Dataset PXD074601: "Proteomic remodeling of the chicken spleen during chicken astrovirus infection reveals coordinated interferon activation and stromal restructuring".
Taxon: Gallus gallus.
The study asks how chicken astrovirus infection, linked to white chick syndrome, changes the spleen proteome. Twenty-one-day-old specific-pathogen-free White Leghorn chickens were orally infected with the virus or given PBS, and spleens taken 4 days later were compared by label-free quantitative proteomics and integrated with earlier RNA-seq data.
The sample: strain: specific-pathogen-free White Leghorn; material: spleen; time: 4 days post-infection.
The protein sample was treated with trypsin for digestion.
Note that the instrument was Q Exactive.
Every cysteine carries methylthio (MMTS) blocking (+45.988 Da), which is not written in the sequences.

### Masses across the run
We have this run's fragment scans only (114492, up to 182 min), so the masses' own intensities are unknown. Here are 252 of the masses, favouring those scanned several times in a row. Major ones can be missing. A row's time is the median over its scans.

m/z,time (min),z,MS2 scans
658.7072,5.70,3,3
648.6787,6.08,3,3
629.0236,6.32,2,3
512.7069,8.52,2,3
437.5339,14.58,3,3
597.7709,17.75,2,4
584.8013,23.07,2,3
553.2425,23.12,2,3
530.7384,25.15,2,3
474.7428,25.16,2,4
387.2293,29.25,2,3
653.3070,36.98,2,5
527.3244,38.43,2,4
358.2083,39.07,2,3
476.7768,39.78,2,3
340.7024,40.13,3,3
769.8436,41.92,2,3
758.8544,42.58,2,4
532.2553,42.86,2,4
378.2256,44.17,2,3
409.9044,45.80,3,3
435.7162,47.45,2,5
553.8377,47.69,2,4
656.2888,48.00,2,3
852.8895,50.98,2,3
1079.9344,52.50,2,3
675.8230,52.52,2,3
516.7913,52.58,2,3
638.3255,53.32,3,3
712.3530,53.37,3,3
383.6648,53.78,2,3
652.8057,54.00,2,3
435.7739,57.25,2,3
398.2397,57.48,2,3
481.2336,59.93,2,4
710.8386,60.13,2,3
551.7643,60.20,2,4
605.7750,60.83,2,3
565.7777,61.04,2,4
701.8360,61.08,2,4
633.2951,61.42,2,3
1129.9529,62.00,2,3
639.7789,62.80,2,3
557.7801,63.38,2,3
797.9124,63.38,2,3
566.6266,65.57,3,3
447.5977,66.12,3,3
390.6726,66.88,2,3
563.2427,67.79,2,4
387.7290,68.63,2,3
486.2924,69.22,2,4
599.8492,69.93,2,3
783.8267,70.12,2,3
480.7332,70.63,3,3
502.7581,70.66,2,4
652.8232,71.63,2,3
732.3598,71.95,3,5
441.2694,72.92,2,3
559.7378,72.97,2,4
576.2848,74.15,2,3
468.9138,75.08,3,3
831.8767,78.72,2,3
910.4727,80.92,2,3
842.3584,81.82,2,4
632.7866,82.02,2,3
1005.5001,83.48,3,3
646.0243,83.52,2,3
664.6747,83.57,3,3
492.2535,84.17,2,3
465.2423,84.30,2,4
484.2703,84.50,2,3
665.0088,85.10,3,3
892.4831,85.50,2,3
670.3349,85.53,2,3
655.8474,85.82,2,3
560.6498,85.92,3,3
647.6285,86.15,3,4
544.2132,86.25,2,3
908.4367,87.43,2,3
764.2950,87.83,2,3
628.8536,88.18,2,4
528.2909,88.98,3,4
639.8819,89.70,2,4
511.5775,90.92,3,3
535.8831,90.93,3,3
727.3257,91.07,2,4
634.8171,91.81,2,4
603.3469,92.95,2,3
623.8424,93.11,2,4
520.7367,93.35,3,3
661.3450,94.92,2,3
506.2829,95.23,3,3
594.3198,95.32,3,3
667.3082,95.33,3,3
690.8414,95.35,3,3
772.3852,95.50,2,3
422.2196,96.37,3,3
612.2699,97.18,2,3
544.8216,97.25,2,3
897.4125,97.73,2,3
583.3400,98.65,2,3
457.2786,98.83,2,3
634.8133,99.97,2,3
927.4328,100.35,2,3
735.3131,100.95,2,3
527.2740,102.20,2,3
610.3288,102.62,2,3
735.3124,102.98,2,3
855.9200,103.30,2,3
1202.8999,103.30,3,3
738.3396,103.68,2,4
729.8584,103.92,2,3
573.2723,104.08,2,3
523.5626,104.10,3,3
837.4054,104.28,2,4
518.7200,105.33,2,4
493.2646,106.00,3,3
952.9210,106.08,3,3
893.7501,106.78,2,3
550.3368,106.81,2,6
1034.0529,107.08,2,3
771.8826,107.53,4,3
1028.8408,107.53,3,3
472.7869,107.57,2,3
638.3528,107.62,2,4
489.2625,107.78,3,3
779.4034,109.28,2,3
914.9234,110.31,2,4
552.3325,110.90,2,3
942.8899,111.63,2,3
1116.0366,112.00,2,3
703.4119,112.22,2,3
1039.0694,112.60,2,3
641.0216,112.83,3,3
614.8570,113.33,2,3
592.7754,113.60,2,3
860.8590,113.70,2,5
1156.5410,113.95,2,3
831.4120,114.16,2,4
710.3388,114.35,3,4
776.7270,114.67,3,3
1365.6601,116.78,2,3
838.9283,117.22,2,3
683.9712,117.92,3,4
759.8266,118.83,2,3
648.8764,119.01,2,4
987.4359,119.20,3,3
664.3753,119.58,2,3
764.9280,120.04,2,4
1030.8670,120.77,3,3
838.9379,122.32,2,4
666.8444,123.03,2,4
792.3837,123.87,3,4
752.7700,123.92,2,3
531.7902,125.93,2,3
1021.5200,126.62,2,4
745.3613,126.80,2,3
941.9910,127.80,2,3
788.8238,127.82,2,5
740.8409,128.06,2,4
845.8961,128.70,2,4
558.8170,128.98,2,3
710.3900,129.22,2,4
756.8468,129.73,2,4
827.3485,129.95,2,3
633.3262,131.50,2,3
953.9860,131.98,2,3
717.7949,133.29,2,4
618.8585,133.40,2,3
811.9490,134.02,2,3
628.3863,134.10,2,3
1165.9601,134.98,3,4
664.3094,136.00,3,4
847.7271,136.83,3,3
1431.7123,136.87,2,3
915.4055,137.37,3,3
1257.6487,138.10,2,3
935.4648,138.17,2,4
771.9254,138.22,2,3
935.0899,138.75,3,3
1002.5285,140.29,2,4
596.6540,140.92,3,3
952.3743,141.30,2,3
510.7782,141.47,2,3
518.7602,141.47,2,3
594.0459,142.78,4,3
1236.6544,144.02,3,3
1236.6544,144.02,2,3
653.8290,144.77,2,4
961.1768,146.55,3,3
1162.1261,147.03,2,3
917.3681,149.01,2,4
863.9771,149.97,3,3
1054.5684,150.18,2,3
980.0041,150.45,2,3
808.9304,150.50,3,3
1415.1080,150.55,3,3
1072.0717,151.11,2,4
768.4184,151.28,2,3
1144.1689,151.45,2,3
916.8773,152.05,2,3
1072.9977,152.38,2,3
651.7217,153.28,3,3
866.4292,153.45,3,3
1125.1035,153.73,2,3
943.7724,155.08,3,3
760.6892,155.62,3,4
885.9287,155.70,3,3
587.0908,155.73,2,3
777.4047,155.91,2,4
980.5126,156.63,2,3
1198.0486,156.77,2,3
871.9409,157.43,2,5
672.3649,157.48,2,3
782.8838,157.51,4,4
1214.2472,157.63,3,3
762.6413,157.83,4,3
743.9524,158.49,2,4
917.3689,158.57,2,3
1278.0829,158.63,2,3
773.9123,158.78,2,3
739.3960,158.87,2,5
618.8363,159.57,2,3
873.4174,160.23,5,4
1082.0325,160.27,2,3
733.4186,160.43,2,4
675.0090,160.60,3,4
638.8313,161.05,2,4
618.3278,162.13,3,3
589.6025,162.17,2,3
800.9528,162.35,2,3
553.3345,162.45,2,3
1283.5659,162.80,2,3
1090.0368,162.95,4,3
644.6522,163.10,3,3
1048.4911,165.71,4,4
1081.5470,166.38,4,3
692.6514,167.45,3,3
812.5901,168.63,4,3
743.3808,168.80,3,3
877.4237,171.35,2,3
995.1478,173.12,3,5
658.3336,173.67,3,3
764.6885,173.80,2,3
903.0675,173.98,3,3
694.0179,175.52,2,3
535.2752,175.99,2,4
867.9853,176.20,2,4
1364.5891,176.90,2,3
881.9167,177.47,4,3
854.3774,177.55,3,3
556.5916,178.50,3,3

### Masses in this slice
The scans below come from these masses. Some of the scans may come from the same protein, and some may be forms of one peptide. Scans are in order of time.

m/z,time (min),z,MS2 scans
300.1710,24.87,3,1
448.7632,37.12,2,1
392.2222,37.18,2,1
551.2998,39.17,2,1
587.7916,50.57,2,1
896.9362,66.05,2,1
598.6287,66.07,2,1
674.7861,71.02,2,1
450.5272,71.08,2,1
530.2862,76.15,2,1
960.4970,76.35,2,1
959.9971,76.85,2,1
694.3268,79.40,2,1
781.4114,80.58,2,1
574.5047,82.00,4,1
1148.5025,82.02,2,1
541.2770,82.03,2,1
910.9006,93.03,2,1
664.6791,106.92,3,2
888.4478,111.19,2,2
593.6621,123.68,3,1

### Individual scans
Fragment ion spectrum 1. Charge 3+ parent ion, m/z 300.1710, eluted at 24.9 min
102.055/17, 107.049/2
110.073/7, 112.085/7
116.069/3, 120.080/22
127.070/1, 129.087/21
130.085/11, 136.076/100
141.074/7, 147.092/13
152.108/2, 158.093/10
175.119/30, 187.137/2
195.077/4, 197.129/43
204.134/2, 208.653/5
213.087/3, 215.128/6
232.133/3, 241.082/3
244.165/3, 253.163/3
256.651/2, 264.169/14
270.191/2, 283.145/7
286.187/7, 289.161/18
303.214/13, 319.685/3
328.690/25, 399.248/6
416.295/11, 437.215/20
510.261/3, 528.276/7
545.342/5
Interpretation: (-17.03)-QIEELKR [highly likely]
From: Myosin heavy chain, skeletal muscle, adult (P13538) (or a close relative)
Explained peaks: y1 at 175.119 | y2 at 303.214 | y2(2+) at 152.108 | y3 at 416.295 | y3(2+) at 208.653 | y4 at 545.342 | y1-NH3 at 158.093 | y2-NH3 at 286.187 | y4-H2O(2+) at 264.169 | y5-H2O(2+) at 328.690 | a2 at 197.129 | immonium E at 102.055 | immonium R-NH3 at 112.085

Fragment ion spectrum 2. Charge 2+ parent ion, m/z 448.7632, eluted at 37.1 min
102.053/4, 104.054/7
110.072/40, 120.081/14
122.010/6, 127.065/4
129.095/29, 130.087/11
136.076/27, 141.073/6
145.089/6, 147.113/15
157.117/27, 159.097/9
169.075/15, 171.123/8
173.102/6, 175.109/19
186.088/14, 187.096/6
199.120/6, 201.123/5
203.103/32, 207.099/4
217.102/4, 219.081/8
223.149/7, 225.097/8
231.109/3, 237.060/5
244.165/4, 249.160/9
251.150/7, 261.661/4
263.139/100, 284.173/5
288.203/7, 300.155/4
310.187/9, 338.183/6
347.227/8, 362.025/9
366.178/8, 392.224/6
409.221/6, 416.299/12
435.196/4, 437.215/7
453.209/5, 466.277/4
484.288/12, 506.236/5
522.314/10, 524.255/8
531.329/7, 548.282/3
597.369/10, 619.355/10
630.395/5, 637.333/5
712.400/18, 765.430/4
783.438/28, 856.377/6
Interpretation: IADLHSIK [almost certain]
From: Alpha-actinin-4 (ACTN4, Q90734)
Explained peaks: y1 at 147.113 | y3 at 347.227 | y4 at 484.288 | y5 at 597.369 | y6 at 712.400 | y7 at 783.438 | y7(2+) at 392.224 | b3 at 300.155 | b6 at 637.333 | y1-NH3 at 130.087 | y4-H2O at 466.277 | y7-H2O at 765.430 | int. LHS at 338.183 | int. DLH at 366.178 | int. ADLH at 437.215 | int. DLHS at 453.209 | immonium H at 110.072

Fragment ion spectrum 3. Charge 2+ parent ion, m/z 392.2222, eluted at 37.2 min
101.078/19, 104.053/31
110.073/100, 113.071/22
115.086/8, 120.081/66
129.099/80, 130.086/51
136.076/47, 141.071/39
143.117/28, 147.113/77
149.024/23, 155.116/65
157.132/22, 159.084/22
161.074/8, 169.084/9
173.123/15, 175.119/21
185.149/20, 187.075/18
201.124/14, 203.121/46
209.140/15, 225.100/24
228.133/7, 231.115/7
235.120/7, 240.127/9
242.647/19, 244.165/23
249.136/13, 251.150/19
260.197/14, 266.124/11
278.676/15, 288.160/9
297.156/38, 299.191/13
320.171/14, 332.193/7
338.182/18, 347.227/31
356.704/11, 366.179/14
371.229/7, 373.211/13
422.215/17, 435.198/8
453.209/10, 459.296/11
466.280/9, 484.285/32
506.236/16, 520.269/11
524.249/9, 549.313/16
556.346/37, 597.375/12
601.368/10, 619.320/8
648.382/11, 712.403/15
Compared with scan 2, this peptide measures about 113.08 Da lighter. The peaks in common include that scan's y1, y3, y4, y5 and y6. Moved by the same mass: that scan's b3 to 187.075 (b2 here), b6 to 524.249 (b5 here).
Interpretation: ADLHSIK [almost certain]
From: Alpha-actinin-4 (ACTN4, Q90734)
Explained peaks: y1 at 147.113 | y2 at 260.197 | y3 at 347.227 | y4 at 484.285 | y4(2+) at 242.647 | y5 at 597.375 | y5(2+) at 299.191 | y6 at 712.403 | y6(2+) at 356.704 | b2 at 187.075 | b5 at 524.249 | y1-NH3 at 130.086 | y4-H2O at 466.280 | b5-H2O at 506.236 | b6-H2O at 619.320 | int. LHS-H2O at 320.171 | int. LHS at 338.182 | int. DLH at 366.179 | int. DLHS at 453.209 | immonium H at 110.073

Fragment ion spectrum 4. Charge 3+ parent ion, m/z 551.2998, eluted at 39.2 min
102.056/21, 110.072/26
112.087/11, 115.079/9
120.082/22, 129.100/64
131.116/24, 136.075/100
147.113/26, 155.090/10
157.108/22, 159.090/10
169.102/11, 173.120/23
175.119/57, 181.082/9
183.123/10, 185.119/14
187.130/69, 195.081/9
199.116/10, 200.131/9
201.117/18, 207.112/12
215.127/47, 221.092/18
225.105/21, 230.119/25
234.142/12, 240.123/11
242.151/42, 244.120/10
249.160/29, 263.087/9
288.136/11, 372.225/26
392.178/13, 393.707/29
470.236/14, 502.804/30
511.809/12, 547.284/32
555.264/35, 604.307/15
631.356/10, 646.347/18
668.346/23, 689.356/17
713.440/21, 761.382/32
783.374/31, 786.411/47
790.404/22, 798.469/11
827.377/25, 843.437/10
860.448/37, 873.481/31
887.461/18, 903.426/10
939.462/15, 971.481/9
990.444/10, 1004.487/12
Interpretation: unidentified

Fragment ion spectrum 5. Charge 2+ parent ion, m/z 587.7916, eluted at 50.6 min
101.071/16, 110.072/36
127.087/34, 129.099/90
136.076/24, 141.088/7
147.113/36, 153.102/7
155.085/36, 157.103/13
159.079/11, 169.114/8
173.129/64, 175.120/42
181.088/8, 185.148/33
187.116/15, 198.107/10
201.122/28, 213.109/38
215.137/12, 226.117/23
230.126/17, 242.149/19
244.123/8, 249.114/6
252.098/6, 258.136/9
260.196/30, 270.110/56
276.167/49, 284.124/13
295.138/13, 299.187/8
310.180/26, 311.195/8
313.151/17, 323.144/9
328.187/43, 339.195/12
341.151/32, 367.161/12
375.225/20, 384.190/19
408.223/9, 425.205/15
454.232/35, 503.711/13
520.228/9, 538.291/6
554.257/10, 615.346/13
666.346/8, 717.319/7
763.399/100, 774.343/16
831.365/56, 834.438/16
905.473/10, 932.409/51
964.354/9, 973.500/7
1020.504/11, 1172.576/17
Interpretation: GPDAAPGALDYK [almost certain]
From: Alpha-actinin-4 (ACTN4, Q90734)
Explained peaks: y1 at 147.113 | y2 at 310.180 | y3 at 425.205 | y4 at 538.291 | y6 at 666.346 | y7 at 763.399 | y8 at 834.438 | y9 at 905.473 | y10 at 1020.504 | b3 at 270.110 | b4 at 341.151 | b3-H2O at 252.098 | a2 at 127.087 | a4 at 313.151 | int. GAL at 242.149 | int. PDA at 284.124 | int. PGALD at 454.232 | immonium Y at 136.076

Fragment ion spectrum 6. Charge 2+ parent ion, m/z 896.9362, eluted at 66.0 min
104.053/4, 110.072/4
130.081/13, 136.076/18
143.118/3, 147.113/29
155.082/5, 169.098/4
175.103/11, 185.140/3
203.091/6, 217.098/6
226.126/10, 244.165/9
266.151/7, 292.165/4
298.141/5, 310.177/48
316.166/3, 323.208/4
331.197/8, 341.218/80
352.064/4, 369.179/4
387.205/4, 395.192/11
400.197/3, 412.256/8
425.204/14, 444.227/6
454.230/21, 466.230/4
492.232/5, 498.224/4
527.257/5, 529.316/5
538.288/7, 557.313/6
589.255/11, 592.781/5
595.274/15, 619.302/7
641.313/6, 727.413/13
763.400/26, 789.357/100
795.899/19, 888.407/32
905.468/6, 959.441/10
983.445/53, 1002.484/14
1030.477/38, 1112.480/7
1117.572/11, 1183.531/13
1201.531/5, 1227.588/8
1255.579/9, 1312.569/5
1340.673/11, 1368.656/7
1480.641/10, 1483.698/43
Relative to scan 5, this peptide measures about 618.29 Da heavier. Shared peaks include that scan's y1, y2, y3, y4, y7 and y9. Shifted by that mass: scan 5's b3 to 888.407 (b8 here), b4 to 959.441 (b9 here).
Interpretation: MAPYRGPDAAPGALDYK [almost certain]
From: Alpha-actinin-4 (ACTN4, Q90734)
Explained peaks: y1 at 147.113 | y2 at 310.177 | y3 at 425.204 | y4 at 538.288 | y7 at 763.400 | y9 at 905.468 | y15(2+) at 795.899 | b5 at 619.302 | b8 at 888.407 | b9 at 959.441 | b10 at 1030.477 | b12(2+) at 592.781 | b13 at 1255.579 | b15 at 1483.698 | y2-H2O at 292.165 | y10-H2O at 1002.484 | a13 at 1227.588 | int. GP at 155.082 | int. AP at 169.098 | int. PGALD at 454.230 | immonium M at 104.053 | immonium Y at 136.076
Likely also present: SEPPAEAEPPAEPCAPR, 2+, precursor 897.40. Ions: y5 at 589.255 | y9 at 983.445 | y10 at 1112.480 | y11 at 1183.531 | y12 at 1312.569

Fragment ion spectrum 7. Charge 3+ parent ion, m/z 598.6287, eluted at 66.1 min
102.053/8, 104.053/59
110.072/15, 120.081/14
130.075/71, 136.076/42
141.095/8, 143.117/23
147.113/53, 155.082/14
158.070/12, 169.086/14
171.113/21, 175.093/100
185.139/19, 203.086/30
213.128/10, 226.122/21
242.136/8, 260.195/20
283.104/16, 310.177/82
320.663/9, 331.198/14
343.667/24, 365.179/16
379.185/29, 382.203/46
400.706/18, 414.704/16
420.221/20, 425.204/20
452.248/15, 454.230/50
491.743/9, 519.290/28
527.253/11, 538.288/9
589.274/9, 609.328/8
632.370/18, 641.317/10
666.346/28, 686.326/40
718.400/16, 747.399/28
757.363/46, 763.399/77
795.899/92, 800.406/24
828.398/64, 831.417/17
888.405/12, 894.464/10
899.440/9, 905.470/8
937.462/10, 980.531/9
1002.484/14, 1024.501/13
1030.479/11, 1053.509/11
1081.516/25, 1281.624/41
Interpretation: MAPYRGPDAAPGALDYK via the M+1 peak [almost certain]
From: Alpha-actinin-4 (ACTN4, Q90734)
Explained peaks: y1 at 147.113 | y2 at 310.177 | y3 at 425.204 | y4 at 538.288 | y5 at 609.328 | y6 at 666.346 | y7 at 763.399 | y7(2+) at 382.203 | y9 at 905.470 | y15(2+) at 795.899 | y16(2+) at 831.417 | b2 at 203.086 | b8 at 888.405 | b10 at 1030.479 | y10-H2O at 1002.484 | int. GP at 155.082 | int. PGALD at 454.230 | int. PYRGPD at 686.326 | immonium M at 104.053 | immonium Y at 136.076

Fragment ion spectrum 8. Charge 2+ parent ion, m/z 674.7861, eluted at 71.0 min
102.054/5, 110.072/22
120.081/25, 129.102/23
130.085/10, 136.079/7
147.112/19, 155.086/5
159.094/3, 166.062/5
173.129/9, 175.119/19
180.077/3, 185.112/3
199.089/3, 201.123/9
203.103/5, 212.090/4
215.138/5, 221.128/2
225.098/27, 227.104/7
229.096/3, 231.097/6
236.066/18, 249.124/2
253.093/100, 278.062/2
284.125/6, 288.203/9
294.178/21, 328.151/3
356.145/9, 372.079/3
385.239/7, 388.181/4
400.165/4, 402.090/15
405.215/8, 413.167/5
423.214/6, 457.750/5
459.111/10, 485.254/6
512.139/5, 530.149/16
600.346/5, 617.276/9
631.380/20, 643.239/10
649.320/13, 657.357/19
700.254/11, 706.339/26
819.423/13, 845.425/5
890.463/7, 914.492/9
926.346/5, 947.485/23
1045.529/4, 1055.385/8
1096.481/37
Interpretation: DHCGALGPEEFK [almost certain]
From: Alpha-actinin-4 (ACTN4, Q90734)
Explained peaks: y1 at 147.112 | y2 at 294.178 | y5 at 649.320 | y6 at 706.339 | y7 at 819.423 | y8 at 890.463 | y9 at 947.485 | y10 at 1096.481 | y11(2+) at 617.276 | b2 at 253.093 | b3 at 402.090 | b4 at 459.111 | b5 at 530.149 | b6 at 643.239 | b7 at 700.254 | b9 at 926.346 | b10 at 1055.385 | y1-H2O at 129.102 | y1-NH3 at 130.085 | y3-H2O at 405.215 | b5-H2O at 512.139 | a2 at 225.098 | int. PE at 227.104 | int. CGA at 278.062 | int. GPE at 284.125 | int. PEE at 356.145 | int. GPEE at 413.167 | immonium E at 102.054 | immonium H at 110.072 | immonium F at 120.081

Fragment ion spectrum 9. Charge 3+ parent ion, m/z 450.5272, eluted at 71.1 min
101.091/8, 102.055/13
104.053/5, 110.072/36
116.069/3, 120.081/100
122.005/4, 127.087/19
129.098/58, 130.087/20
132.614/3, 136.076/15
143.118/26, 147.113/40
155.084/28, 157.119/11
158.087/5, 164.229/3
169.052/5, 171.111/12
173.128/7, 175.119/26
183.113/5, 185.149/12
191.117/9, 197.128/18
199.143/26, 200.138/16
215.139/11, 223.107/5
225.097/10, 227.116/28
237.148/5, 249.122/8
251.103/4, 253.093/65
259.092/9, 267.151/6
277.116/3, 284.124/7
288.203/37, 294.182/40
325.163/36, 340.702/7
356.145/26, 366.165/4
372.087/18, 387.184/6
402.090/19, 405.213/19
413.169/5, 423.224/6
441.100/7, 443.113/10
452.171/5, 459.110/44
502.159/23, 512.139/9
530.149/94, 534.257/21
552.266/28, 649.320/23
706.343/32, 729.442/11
Interpretation: DHCGALGPEEFK via the M+1 peak [almost certain]
From: Alpha-actinin-4 (ACTN4, Q90734)
Explained peaks: y1 at 147.113 | y2 at 294.182 | y3 at 423.224 | y4 at 552.266 | y5 at 649.320 | y5(2+) at 325.163 | y6 at 706.343 | y10(3+) at 366.165 | b2 at 253.093 | b3 at 402.090 | b4 at 459.110 | b5 at 530.149 | y1-NH3 at 130.087 | y3-H2O at 405.213 | y4-H2O at 534.257 | b4-H2O at 441.100 | b5-H2O at 512.139 | a2 at 225.097 | int. EF-CO at 249.122 | int. EE at 259.092 | int. EF at 277.116 | int. GPE at 284.124 | int. PEE at 356.145 | int. GPEE at 413.169 | immonium E at 102.055 | immonium H at 110.072 | immonium F at 120.081

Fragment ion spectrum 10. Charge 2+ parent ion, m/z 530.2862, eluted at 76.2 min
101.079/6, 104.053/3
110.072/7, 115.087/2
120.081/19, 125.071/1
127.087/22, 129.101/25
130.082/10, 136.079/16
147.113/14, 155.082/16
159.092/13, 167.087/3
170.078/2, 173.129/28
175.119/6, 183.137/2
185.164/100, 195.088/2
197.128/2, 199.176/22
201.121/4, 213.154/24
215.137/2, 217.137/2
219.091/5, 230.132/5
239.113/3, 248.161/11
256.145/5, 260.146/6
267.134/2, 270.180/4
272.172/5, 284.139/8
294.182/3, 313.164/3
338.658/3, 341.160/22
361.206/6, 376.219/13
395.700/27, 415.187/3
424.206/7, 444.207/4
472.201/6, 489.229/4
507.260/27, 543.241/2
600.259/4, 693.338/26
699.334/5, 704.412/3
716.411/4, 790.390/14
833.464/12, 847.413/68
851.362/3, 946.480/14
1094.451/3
Interpretation: IVGPWMQTK [almost certain]
From: Alpha-actinin-4 (ACTN4, Q90734)
Explained peaks: y1 at 147.113 | y2 at 248.161 | y3 at 376.219 | y4 at 507.260 | y5 at 693.338 | y6 at 790.390 | y6(2+) at 395.700 | y7 at 847.413 | y7(2+) at 424.206 | y8 at 946.480 | b3 at 270.180 | y1-H2O at 129.101 | y5-NH3(2+) at 338.658 | a2 at 185.164 | int. GP-CO at 127.087 | int. GP at 155.082 | int. PW-CO at 256.145 | int. PW at 284.139 | int. GPW at 341.160 | int. GPWM at 472.201 | int. PWMQ at 543.241 | immonium M at 104.053 | immonium W at 159.092

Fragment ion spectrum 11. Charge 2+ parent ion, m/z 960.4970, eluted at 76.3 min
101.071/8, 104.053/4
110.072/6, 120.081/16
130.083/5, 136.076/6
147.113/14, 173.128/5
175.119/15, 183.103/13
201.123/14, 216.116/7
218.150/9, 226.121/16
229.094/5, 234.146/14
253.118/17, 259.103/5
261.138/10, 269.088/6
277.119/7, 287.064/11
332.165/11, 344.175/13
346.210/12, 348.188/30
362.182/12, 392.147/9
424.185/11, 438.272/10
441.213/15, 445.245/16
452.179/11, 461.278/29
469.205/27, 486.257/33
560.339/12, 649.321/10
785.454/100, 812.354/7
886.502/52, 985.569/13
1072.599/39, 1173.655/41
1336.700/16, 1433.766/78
Interpretation: LSGNNPYTSVTPQVINSK via the M+1 peak [almost certain]
From: Alpha-actinin-4 (ACTN4, Q90734)
Explained peaks: y1 at 147.113 | y2 at 234.146 | y3 at 348.188 | y4 at 461.278 | y5 at 560.339 | y7 at 785.454 | y8 at 886.502 | y9 at 985.569 | y10 at 1072.599 | y11 at 1173.655 | y12 at 1336.700 | y13 at 1433.766 | b2 at 201.123 | b5-NH3 at 469.205 | a2 at 173.128 | int. NN at 229.094 | int. SGN at 259.103 | int. PQVI at 438.272 | int. PYTSVT at 649.321 | immonium Q at 101.071 | immonium Y at 136.076

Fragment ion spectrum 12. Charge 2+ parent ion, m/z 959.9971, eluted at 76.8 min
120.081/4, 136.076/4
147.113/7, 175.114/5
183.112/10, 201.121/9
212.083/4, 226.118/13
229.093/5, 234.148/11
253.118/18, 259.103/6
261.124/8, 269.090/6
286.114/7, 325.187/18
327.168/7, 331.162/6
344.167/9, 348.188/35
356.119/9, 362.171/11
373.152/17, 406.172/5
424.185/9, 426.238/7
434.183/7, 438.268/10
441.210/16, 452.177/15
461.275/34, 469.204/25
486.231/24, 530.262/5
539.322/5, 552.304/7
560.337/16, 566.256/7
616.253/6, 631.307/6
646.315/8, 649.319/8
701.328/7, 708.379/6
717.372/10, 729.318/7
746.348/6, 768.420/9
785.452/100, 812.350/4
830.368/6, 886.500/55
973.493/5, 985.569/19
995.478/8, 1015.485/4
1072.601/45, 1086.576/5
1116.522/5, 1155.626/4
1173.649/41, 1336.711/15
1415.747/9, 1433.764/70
Interpretation: LSGNNPYTSVTPQVINSK [almost certain]
From: Alpha-actinin-4 (ACTN4, Q90734)
Explained peaks: y1 at 147.113 | y3 at 348.188 | y4 at 461.275 | y5 at 560.337 | y7 at 785.452 | y8 at 886.500 | y9 at 985.569 | y10 at 1072.601 | y11 at 1173.649 | y12 at 1336.711 | y13 at 1433.764 | b2 at 201.121 | b5 at 486.231 | b7 at 746.348 | y3-NH3 at 331.162 | y7-NH3 at 768.420 | y13-H2O at 1415.747 | y13-H2O(2+) at 708.379 | b2-H2O at 183.112 | b5-NH3 at 469.204 | b6-NH3 at 566.256 | b7-NH3 at 729.318 | b8-NH3 at 830.368 | b10-H2O at 1015.485 | int. PQ at 226.118 | int. NN at 229.093 | int. SGN at 259.103 | int. PY at 261.124 | int. GNN at 286.114 | int. PQV at 325.187 | int. TPQ at 327.168 | int. PYT at 362.171 | int. VTPQ at 426.238 | int. PQVI at 438.268 | int. PYTSVT at 649.319 | immonium Y at 136.076

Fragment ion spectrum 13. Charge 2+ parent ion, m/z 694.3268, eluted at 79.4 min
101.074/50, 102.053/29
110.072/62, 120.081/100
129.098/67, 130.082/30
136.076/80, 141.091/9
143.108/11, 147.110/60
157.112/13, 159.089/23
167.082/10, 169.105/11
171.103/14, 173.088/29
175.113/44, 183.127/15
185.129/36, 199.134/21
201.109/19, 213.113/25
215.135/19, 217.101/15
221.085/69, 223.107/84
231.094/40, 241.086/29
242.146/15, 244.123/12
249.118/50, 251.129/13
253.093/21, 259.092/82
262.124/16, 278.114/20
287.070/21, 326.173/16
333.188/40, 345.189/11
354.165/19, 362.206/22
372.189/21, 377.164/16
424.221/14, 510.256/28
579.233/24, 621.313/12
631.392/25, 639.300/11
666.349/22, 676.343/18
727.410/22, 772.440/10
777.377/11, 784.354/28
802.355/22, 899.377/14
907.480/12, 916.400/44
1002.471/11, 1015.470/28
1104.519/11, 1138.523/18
Interpretation: EEIVNYEFDTK via the M+1 peak [almost certain]
From: Histocompatibility minor 13 (HM13, A0A8V0YMK7)
Explained peaks: y1 at 147.110 | y4 at 510.256 | y5 at 639.300 | y6 at 802.355 | y7 at 916.400 | y8 at 1015.470 | b2 at 259.092 | y6-H2O at 784.354 | y7-NH3 at 899.377 | b2-H2O at 241.086 | b3-H2O at 354.165 | a1 at 102.053 | a2 at 231.094 | immonium F at 120.081 | immonium Y at 136.076

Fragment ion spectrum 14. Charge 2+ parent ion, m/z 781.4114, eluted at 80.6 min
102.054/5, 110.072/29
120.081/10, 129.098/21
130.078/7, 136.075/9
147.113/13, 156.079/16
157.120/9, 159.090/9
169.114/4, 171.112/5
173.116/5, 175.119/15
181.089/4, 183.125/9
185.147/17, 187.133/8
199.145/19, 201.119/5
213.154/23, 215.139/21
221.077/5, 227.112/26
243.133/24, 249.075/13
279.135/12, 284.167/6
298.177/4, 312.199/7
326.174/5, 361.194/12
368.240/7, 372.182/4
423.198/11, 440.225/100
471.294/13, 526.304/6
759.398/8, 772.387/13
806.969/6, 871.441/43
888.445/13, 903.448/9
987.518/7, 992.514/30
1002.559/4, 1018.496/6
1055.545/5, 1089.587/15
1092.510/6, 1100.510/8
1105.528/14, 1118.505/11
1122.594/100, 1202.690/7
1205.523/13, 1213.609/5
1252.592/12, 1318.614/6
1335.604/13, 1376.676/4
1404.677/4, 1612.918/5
Interpretation: RPADPPPIVEEWR [about even]
From: Family with sequence similarity 103 member A1 (FAM103A1, A0A8V0YX33), if the peptide is right
Explained peaks: y1 at 175.119 | y2 at 361.194 | y9 at 1122.594 | b4 at 440.225 | b4-NH3 at 423.198 | b10-NH3 at 1055.545 | immonium E at 102.054 | immonium W at 159.090

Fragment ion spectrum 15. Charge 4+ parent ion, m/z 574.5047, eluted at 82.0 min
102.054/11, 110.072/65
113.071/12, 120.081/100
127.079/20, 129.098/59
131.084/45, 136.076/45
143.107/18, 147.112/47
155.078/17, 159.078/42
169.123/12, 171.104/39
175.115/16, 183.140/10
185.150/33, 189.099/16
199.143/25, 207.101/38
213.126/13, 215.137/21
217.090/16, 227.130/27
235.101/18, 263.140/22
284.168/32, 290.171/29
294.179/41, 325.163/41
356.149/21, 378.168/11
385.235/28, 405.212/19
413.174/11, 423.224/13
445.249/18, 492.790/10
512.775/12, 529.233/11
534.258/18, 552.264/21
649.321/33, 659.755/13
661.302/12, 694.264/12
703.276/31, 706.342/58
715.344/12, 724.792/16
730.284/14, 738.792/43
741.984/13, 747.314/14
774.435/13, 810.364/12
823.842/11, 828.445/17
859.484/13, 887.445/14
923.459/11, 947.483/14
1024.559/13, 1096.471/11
Compared with scan 8, the neutral mass is about 946.43 Da heavier. Shared peaks include that scan's y1, y2, y5, y6, y9 and y10.
Interpretation: ASFNHFDKDHCGALGPEEFK [almost certain]
From: Alpha-actinin-4 (ACTN4, Q90734)
Explained peaks: y1 at 147.112 | y2 at 294.179 | y3 at 423.224 | y4 at 552.264 | y5 at 649.321 | y5(2+) at 325.163 | y6 at 706.342 | y9 at 947.483 | y10 at 1096.471 | y19(3+) at 741.984 | b2 at 159.078 | b12(2+) at 703.276 | b13(2+) at 738.792 | b15(2+) at 823.842 | y3-H2O at 405.212 | y4-H2O at 534.258 | b12-H2O(2+) at 694.264 | b13-NH3(2+) at 730.284 | a2 at 131.084 | immonium E at 102.054 | immonium H at 110.072 | immonium F at 120.081

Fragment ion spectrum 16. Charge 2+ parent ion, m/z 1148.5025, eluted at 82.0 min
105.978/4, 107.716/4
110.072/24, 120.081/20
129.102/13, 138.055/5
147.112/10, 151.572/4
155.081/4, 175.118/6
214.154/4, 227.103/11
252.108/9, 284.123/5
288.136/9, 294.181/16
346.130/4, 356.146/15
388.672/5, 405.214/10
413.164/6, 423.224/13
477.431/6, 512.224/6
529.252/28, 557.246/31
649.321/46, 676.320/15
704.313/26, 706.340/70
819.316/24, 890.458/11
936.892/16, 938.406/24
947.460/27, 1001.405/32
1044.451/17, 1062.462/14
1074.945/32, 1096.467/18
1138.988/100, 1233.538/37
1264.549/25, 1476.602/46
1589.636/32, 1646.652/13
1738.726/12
Interpretation: ASFNHFDKDHCGALGPEEFK via the M+1 peak [almost certain]
From: Alpha-actinin-4 (ACTN4, Q90734)
Explained peaks: y1 at 147.112 | y2 at 294.181 | y3 at 423.224 | y5 at 649.321 | y6 at 706.340 | y8 at 890.458 | y10 at 1096.467 | y11 at 1233.538 | y16(2+) at 938.406 | b5 at 557.246 | b6 at 704.313 | b9 at 1062.462 | b14 at 1589.636 | b17(2+) at 936.892 | b18(2+) at 1001.405 | b19(2+) at 1074.945 | y1-H2O at 129.102 | y3-H2O at 405.214 | b3-H2O at 288.136 | b9-H2O at 1044.451 | a5 at 529.252 | a6 at 676.320 | precursor-H2O(2+) at 1138.988 | int. GP at 155.081 | int. PE at 227.103 | int. NH at 252.108 | int. GPE at 284.123 | int. PEE at 356.146 | int. GPEE at 413.164 | immonium H at 110.072 | immonium F at 120.081

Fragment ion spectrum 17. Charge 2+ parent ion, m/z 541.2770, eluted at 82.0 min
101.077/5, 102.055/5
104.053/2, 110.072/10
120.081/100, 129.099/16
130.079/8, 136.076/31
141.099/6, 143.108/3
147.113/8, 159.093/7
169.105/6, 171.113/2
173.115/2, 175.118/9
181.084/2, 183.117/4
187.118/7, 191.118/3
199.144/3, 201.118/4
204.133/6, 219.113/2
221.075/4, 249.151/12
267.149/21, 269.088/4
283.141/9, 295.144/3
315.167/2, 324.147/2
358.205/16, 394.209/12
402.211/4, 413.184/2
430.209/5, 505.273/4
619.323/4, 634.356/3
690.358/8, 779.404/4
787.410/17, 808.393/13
Interpretation: FFPANFPNK [almost certain]
From: Histocompatibility minor 13 (HM13, A0A8V0YMK7)
Explained peaks: y1 at 147.113 | y3 at 358.205 | y4 at 505.273 | y5 at 619.323 | y6 at 690.358 | y7 at 787.410 | y7(2+) at 394.209 | b2 at 295.144 | a2 at 267.149 | int. PAN at 283.141 | int. FPAN at 430.209 | immonium F at 120.081

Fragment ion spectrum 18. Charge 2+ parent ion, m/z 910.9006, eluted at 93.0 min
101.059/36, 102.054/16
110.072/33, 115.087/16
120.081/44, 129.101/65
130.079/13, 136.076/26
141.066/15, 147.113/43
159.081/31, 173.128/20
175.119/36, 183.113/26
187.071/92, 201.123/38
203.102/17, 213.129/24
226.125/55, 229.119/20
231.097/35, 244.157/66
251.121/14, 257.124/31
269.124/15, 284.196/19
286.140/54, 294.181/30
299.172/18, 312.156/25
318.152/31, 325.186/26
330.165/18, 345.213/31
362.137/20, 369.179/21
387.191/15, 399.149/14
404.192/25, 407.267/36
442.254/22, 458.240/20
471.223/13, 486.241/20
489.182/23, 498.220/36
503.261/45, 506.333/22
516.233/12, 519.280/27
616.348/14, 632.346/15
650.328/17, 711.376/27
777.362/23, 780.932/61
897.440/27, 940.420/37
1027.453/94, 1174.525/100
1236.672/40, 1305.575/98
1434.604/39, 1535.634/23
Interpretation: GEVTEMFSYEESSTPK [almost certain]
From: Histocompatibility minor 13 (HM13, A0A8V0YMK7)
Explained peaks: y1 at 147.113 | y3 at 345.213 | y5 at 519.280 | y7 at 777.362 | y8 at 940.420 | y9 at 1027.453 | y10 at 1174.525 | y11 at 1305.575 | y12 at 1434.604 | y13 at 1535.634 | b2 at 187.071 | b3 at 286.140 | b4 at 387.191 | b5 at 516.233 | y1-H2O at 129.101 | b4-H2O at 369.179 | b5-H2O at 498.220 | int. EVT-H2O at 312.156 | int. EVT at 330.165 | int. TEM at 362.137 | immonium E at 102.054 | immonium F at 120.081 | immonium Y at 136.076

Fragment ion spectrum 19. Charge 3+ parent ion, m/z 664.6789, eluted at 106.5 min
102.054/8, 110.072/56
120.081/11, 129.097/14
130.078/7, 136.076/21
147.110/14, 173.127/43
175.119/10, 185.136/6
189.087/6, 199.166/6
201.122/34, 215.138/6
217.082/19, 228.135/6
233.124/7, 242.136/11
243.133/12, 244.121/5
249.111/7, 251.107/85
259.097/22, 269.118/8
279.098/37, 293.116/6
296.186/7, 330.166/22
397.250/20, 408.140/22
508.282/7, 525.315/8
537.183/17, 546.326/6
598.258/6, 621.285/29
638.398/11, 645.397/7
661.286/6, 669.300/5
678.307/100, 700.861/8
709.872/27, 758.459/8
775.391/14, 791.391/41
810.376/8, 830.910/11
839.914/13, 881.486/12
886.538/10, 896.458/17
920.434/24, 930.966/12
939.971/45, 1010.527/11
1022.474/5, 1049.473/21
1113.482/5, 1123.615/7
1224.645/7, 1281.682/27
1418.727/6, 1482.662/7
Interpretation: ISIEMHGTLEDQLQHLK [almost certain]
From: Alpha-actinin-4 (ACTN4, Q90734)
Explained peaks: y1 at 147.110 | y3 at 397.250 | y4 at 525.315 | y5 at 638.398 | y7 at 881.486 | y8 at 1010.527 | y9 at 1123.615 | y10 at 1224.645 | y11 at 1281.682 | y12 at 1418.727 | y12(2+) at 709.872 | y13(2+) at 775.391 | y14(2+) at 839.914 | y15(2+) at 896.458 | y16(2+) at 939.971 | b2 at 201.122 | y4-NH3 at 508.282 | y12-H2O(2+) at 700.861 | y14-H2O(2+) at 830.910 | y16-H2O(2+) at 930.966 | b12-NH3(2+) at 669.300 | a2 at 173.127 | int. SIE at 330.166 | immonium E at 102.054 | immonium H at 110.072
Likely also present: DYEEIGPSICR, 2+, precursor 664.29. Ions: y1 at 175.119 | b2 at 279.098 | b3 at 408.140 | b4 at 537.183 | y5 at 621.285 | y6 at 678.307 | y7 at 791.391 | y8 at 920.434 | y9 at 1049.473

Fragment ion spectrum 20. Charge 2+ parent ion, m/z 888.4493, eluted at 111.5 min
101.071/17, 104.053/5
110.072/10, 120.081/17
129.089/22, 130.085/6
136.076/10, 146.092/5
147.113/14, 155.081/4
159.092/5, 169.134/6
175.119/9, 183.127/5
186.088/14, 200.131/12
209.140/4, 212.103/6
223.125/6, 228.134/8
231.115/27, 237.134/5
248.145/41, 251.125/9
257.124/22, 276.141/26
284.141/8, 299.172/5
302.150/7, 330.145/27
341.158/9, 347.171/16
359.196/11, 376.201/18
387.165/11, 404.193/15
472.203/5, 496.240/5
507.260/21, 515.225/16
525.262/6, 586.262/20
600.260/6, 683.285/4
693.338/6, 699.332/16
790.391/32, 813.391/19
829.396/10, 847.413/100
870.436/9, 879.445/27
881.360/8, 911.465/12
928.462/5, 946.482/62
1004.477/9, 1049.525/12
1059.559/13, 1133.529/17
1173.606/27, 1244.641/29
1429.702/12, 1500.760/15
Against scan 10, this peptide measures about 716.33 Da heavier. The peaks in common include scan 10's y1, y4, y5, y6, y7 and y8.
Interpretation: QFAGQANIVGPWMQTK [almost certain]
From: Alpha-actinin-4 (ACTN4, Q90734)
Explained peaks: y1 at 147.113 | y4 at 507.260 | y5 at 693.338 | y6 at 790.391 | y7 at 847.413 | y8 at 946.482 | y9 at 1059.559 | y10 at 1173.606 | y11 at 1244.641 | y14 at 1500.760 | b3 at 347.171 | b4 at 404.193 | y1-NH3 at 130.085 | y3-NH3 at 359.196 | y7-H2O at 829.396 | y8-H2O at 928.462 | b3-NH3 at 330.145 | b4-NH3 at 387.165 | b5-NH3 at 515.225 | b6-NH3 at 586.262 | b8-NH3 at 813.391 | b9-H2O at 911.465 | a1 at 101.071 | precursor-H2O(2+) at 879.445 | int. GP at 155.081 | int. GQ at 186.088 | int. NI at 228.134 | int. AGQ at 257.124 | int. PW at 284.141 | int. ANI at 299.172 | int. GPW at 341.158 | int. GPWM at 472.203 | immonium M at 104.053 | immonium F at 120.081 | immonium W at 159.092

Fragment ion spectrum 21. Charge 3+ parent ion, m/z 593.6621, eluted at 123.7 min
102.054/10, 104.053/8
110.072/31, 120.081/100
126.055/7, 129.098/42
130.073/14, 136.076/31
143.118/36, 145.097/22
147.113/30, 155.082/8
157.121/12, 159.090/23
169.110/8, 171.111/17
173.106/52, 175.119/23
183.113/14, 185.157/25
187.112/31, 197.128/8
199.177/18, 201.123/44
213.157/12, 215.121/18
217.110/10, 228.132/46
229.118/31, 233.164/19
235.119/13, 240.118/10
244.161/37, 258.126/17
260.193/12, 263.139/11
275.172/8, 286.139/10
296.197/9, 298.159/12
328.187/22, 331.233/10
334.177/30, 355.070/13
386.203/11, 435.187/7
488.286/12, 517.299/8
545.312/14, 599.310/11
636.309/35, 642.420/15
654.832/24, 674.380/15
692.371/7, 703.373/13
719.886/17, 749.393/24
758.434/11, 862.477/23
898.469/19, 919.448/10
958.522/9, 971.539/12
Interpretation: LNILQEGISHSLEAVR [highly likely]
From: Ankyrin repeat domain-containing protein 54 (ANKRD54, A0A8V0Y9N2)
Explained peaks: y1 at 175.119 | y6 at 674.380 | y8 at 898.469 | y11(2+) at 599.310 | y13(2+) at 719.886 | b2 at 228.132 | y12-NH3(2+) at 654.832 | immonium E at 102.054 | immonium H at 110.072

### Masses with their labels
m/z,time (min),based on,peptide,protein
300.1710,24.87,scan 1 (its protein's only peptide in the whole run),(-17.03)-QIEELKR,"Myosin heavy chain, skeletal muscle, adult (P13538) (or a close relative) (rests on one peptide)"
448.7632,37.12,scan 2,IADLHSIK,ACTN4
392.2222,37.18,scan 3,ADLHSIK,ACTN4
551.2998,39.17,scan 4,no label,-
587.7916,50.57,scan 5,GPDAAPGALDYK,ACTN4
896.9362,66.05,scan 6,MAPYRGPDAAPGALDYK,ACTN4
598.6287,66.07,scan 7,MAPYRGPDAAPGALDYK via the M+1 peak,ACTN4
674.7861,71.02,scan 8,DHCGALGPEEFK,ACTN4
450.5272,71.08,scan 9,DHCGALGPEEFK via the M+1 peak,ACTN4
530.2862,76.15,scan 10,IVGPWMQTK,ACTN4
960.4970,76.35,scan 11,LSGNNPYTSVTPQVINSK via the M+1 peak,ACTN4
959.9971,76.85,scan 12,LSGNNPYTSVTPQVINSK,ACTN4
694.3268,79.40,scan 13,EEIVNYEFDTK via the M+1 peak,HM13
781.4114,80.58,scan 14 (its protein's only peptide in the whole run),RPADPPPIVEEWR (only a guess),"FAM103A1, if the peptide is right (rests on one peptide)"
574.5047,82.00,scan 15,ASFNHFDKDHCGALGPEEFK,ACTN4
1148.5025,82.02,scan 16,ASFNHFDKDHCGALGPEEFK via the M+1 peak,ACTN4
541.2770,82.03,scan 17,FFPANFPNK,HM13
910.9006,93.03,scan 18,GEVTEMFSYEESSTPK,HM13
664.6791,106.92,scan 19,ISIEMHGTLEDQLQHLK,ACTN4
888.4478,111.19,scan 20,QFAGQANIVGPWMQTK,ACTN4
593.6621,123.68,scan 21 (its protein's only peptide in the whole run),LNILQEGISHSLEAVR,ANKRD54 (rests on one peptide)

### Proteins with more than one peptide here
- Scans 2, 3, 5, 6, 7, 8, 9, 10, 11, 12, 15, 16, 19 and 20: 10 peptides of Alpha-actinin-4 (ACTN4, Q90734). These scans cover residues 590-615, 646-661, 668-684, 765-784 and 876-892 of its 904 residues.
- Scans 13, 17 and 18: 3 peptides of Histocompatibility minor 13 (HM13, A0A8V0YMK7). These scans cover residues 124-132, 147-157 and 334-349 of its 367 residues.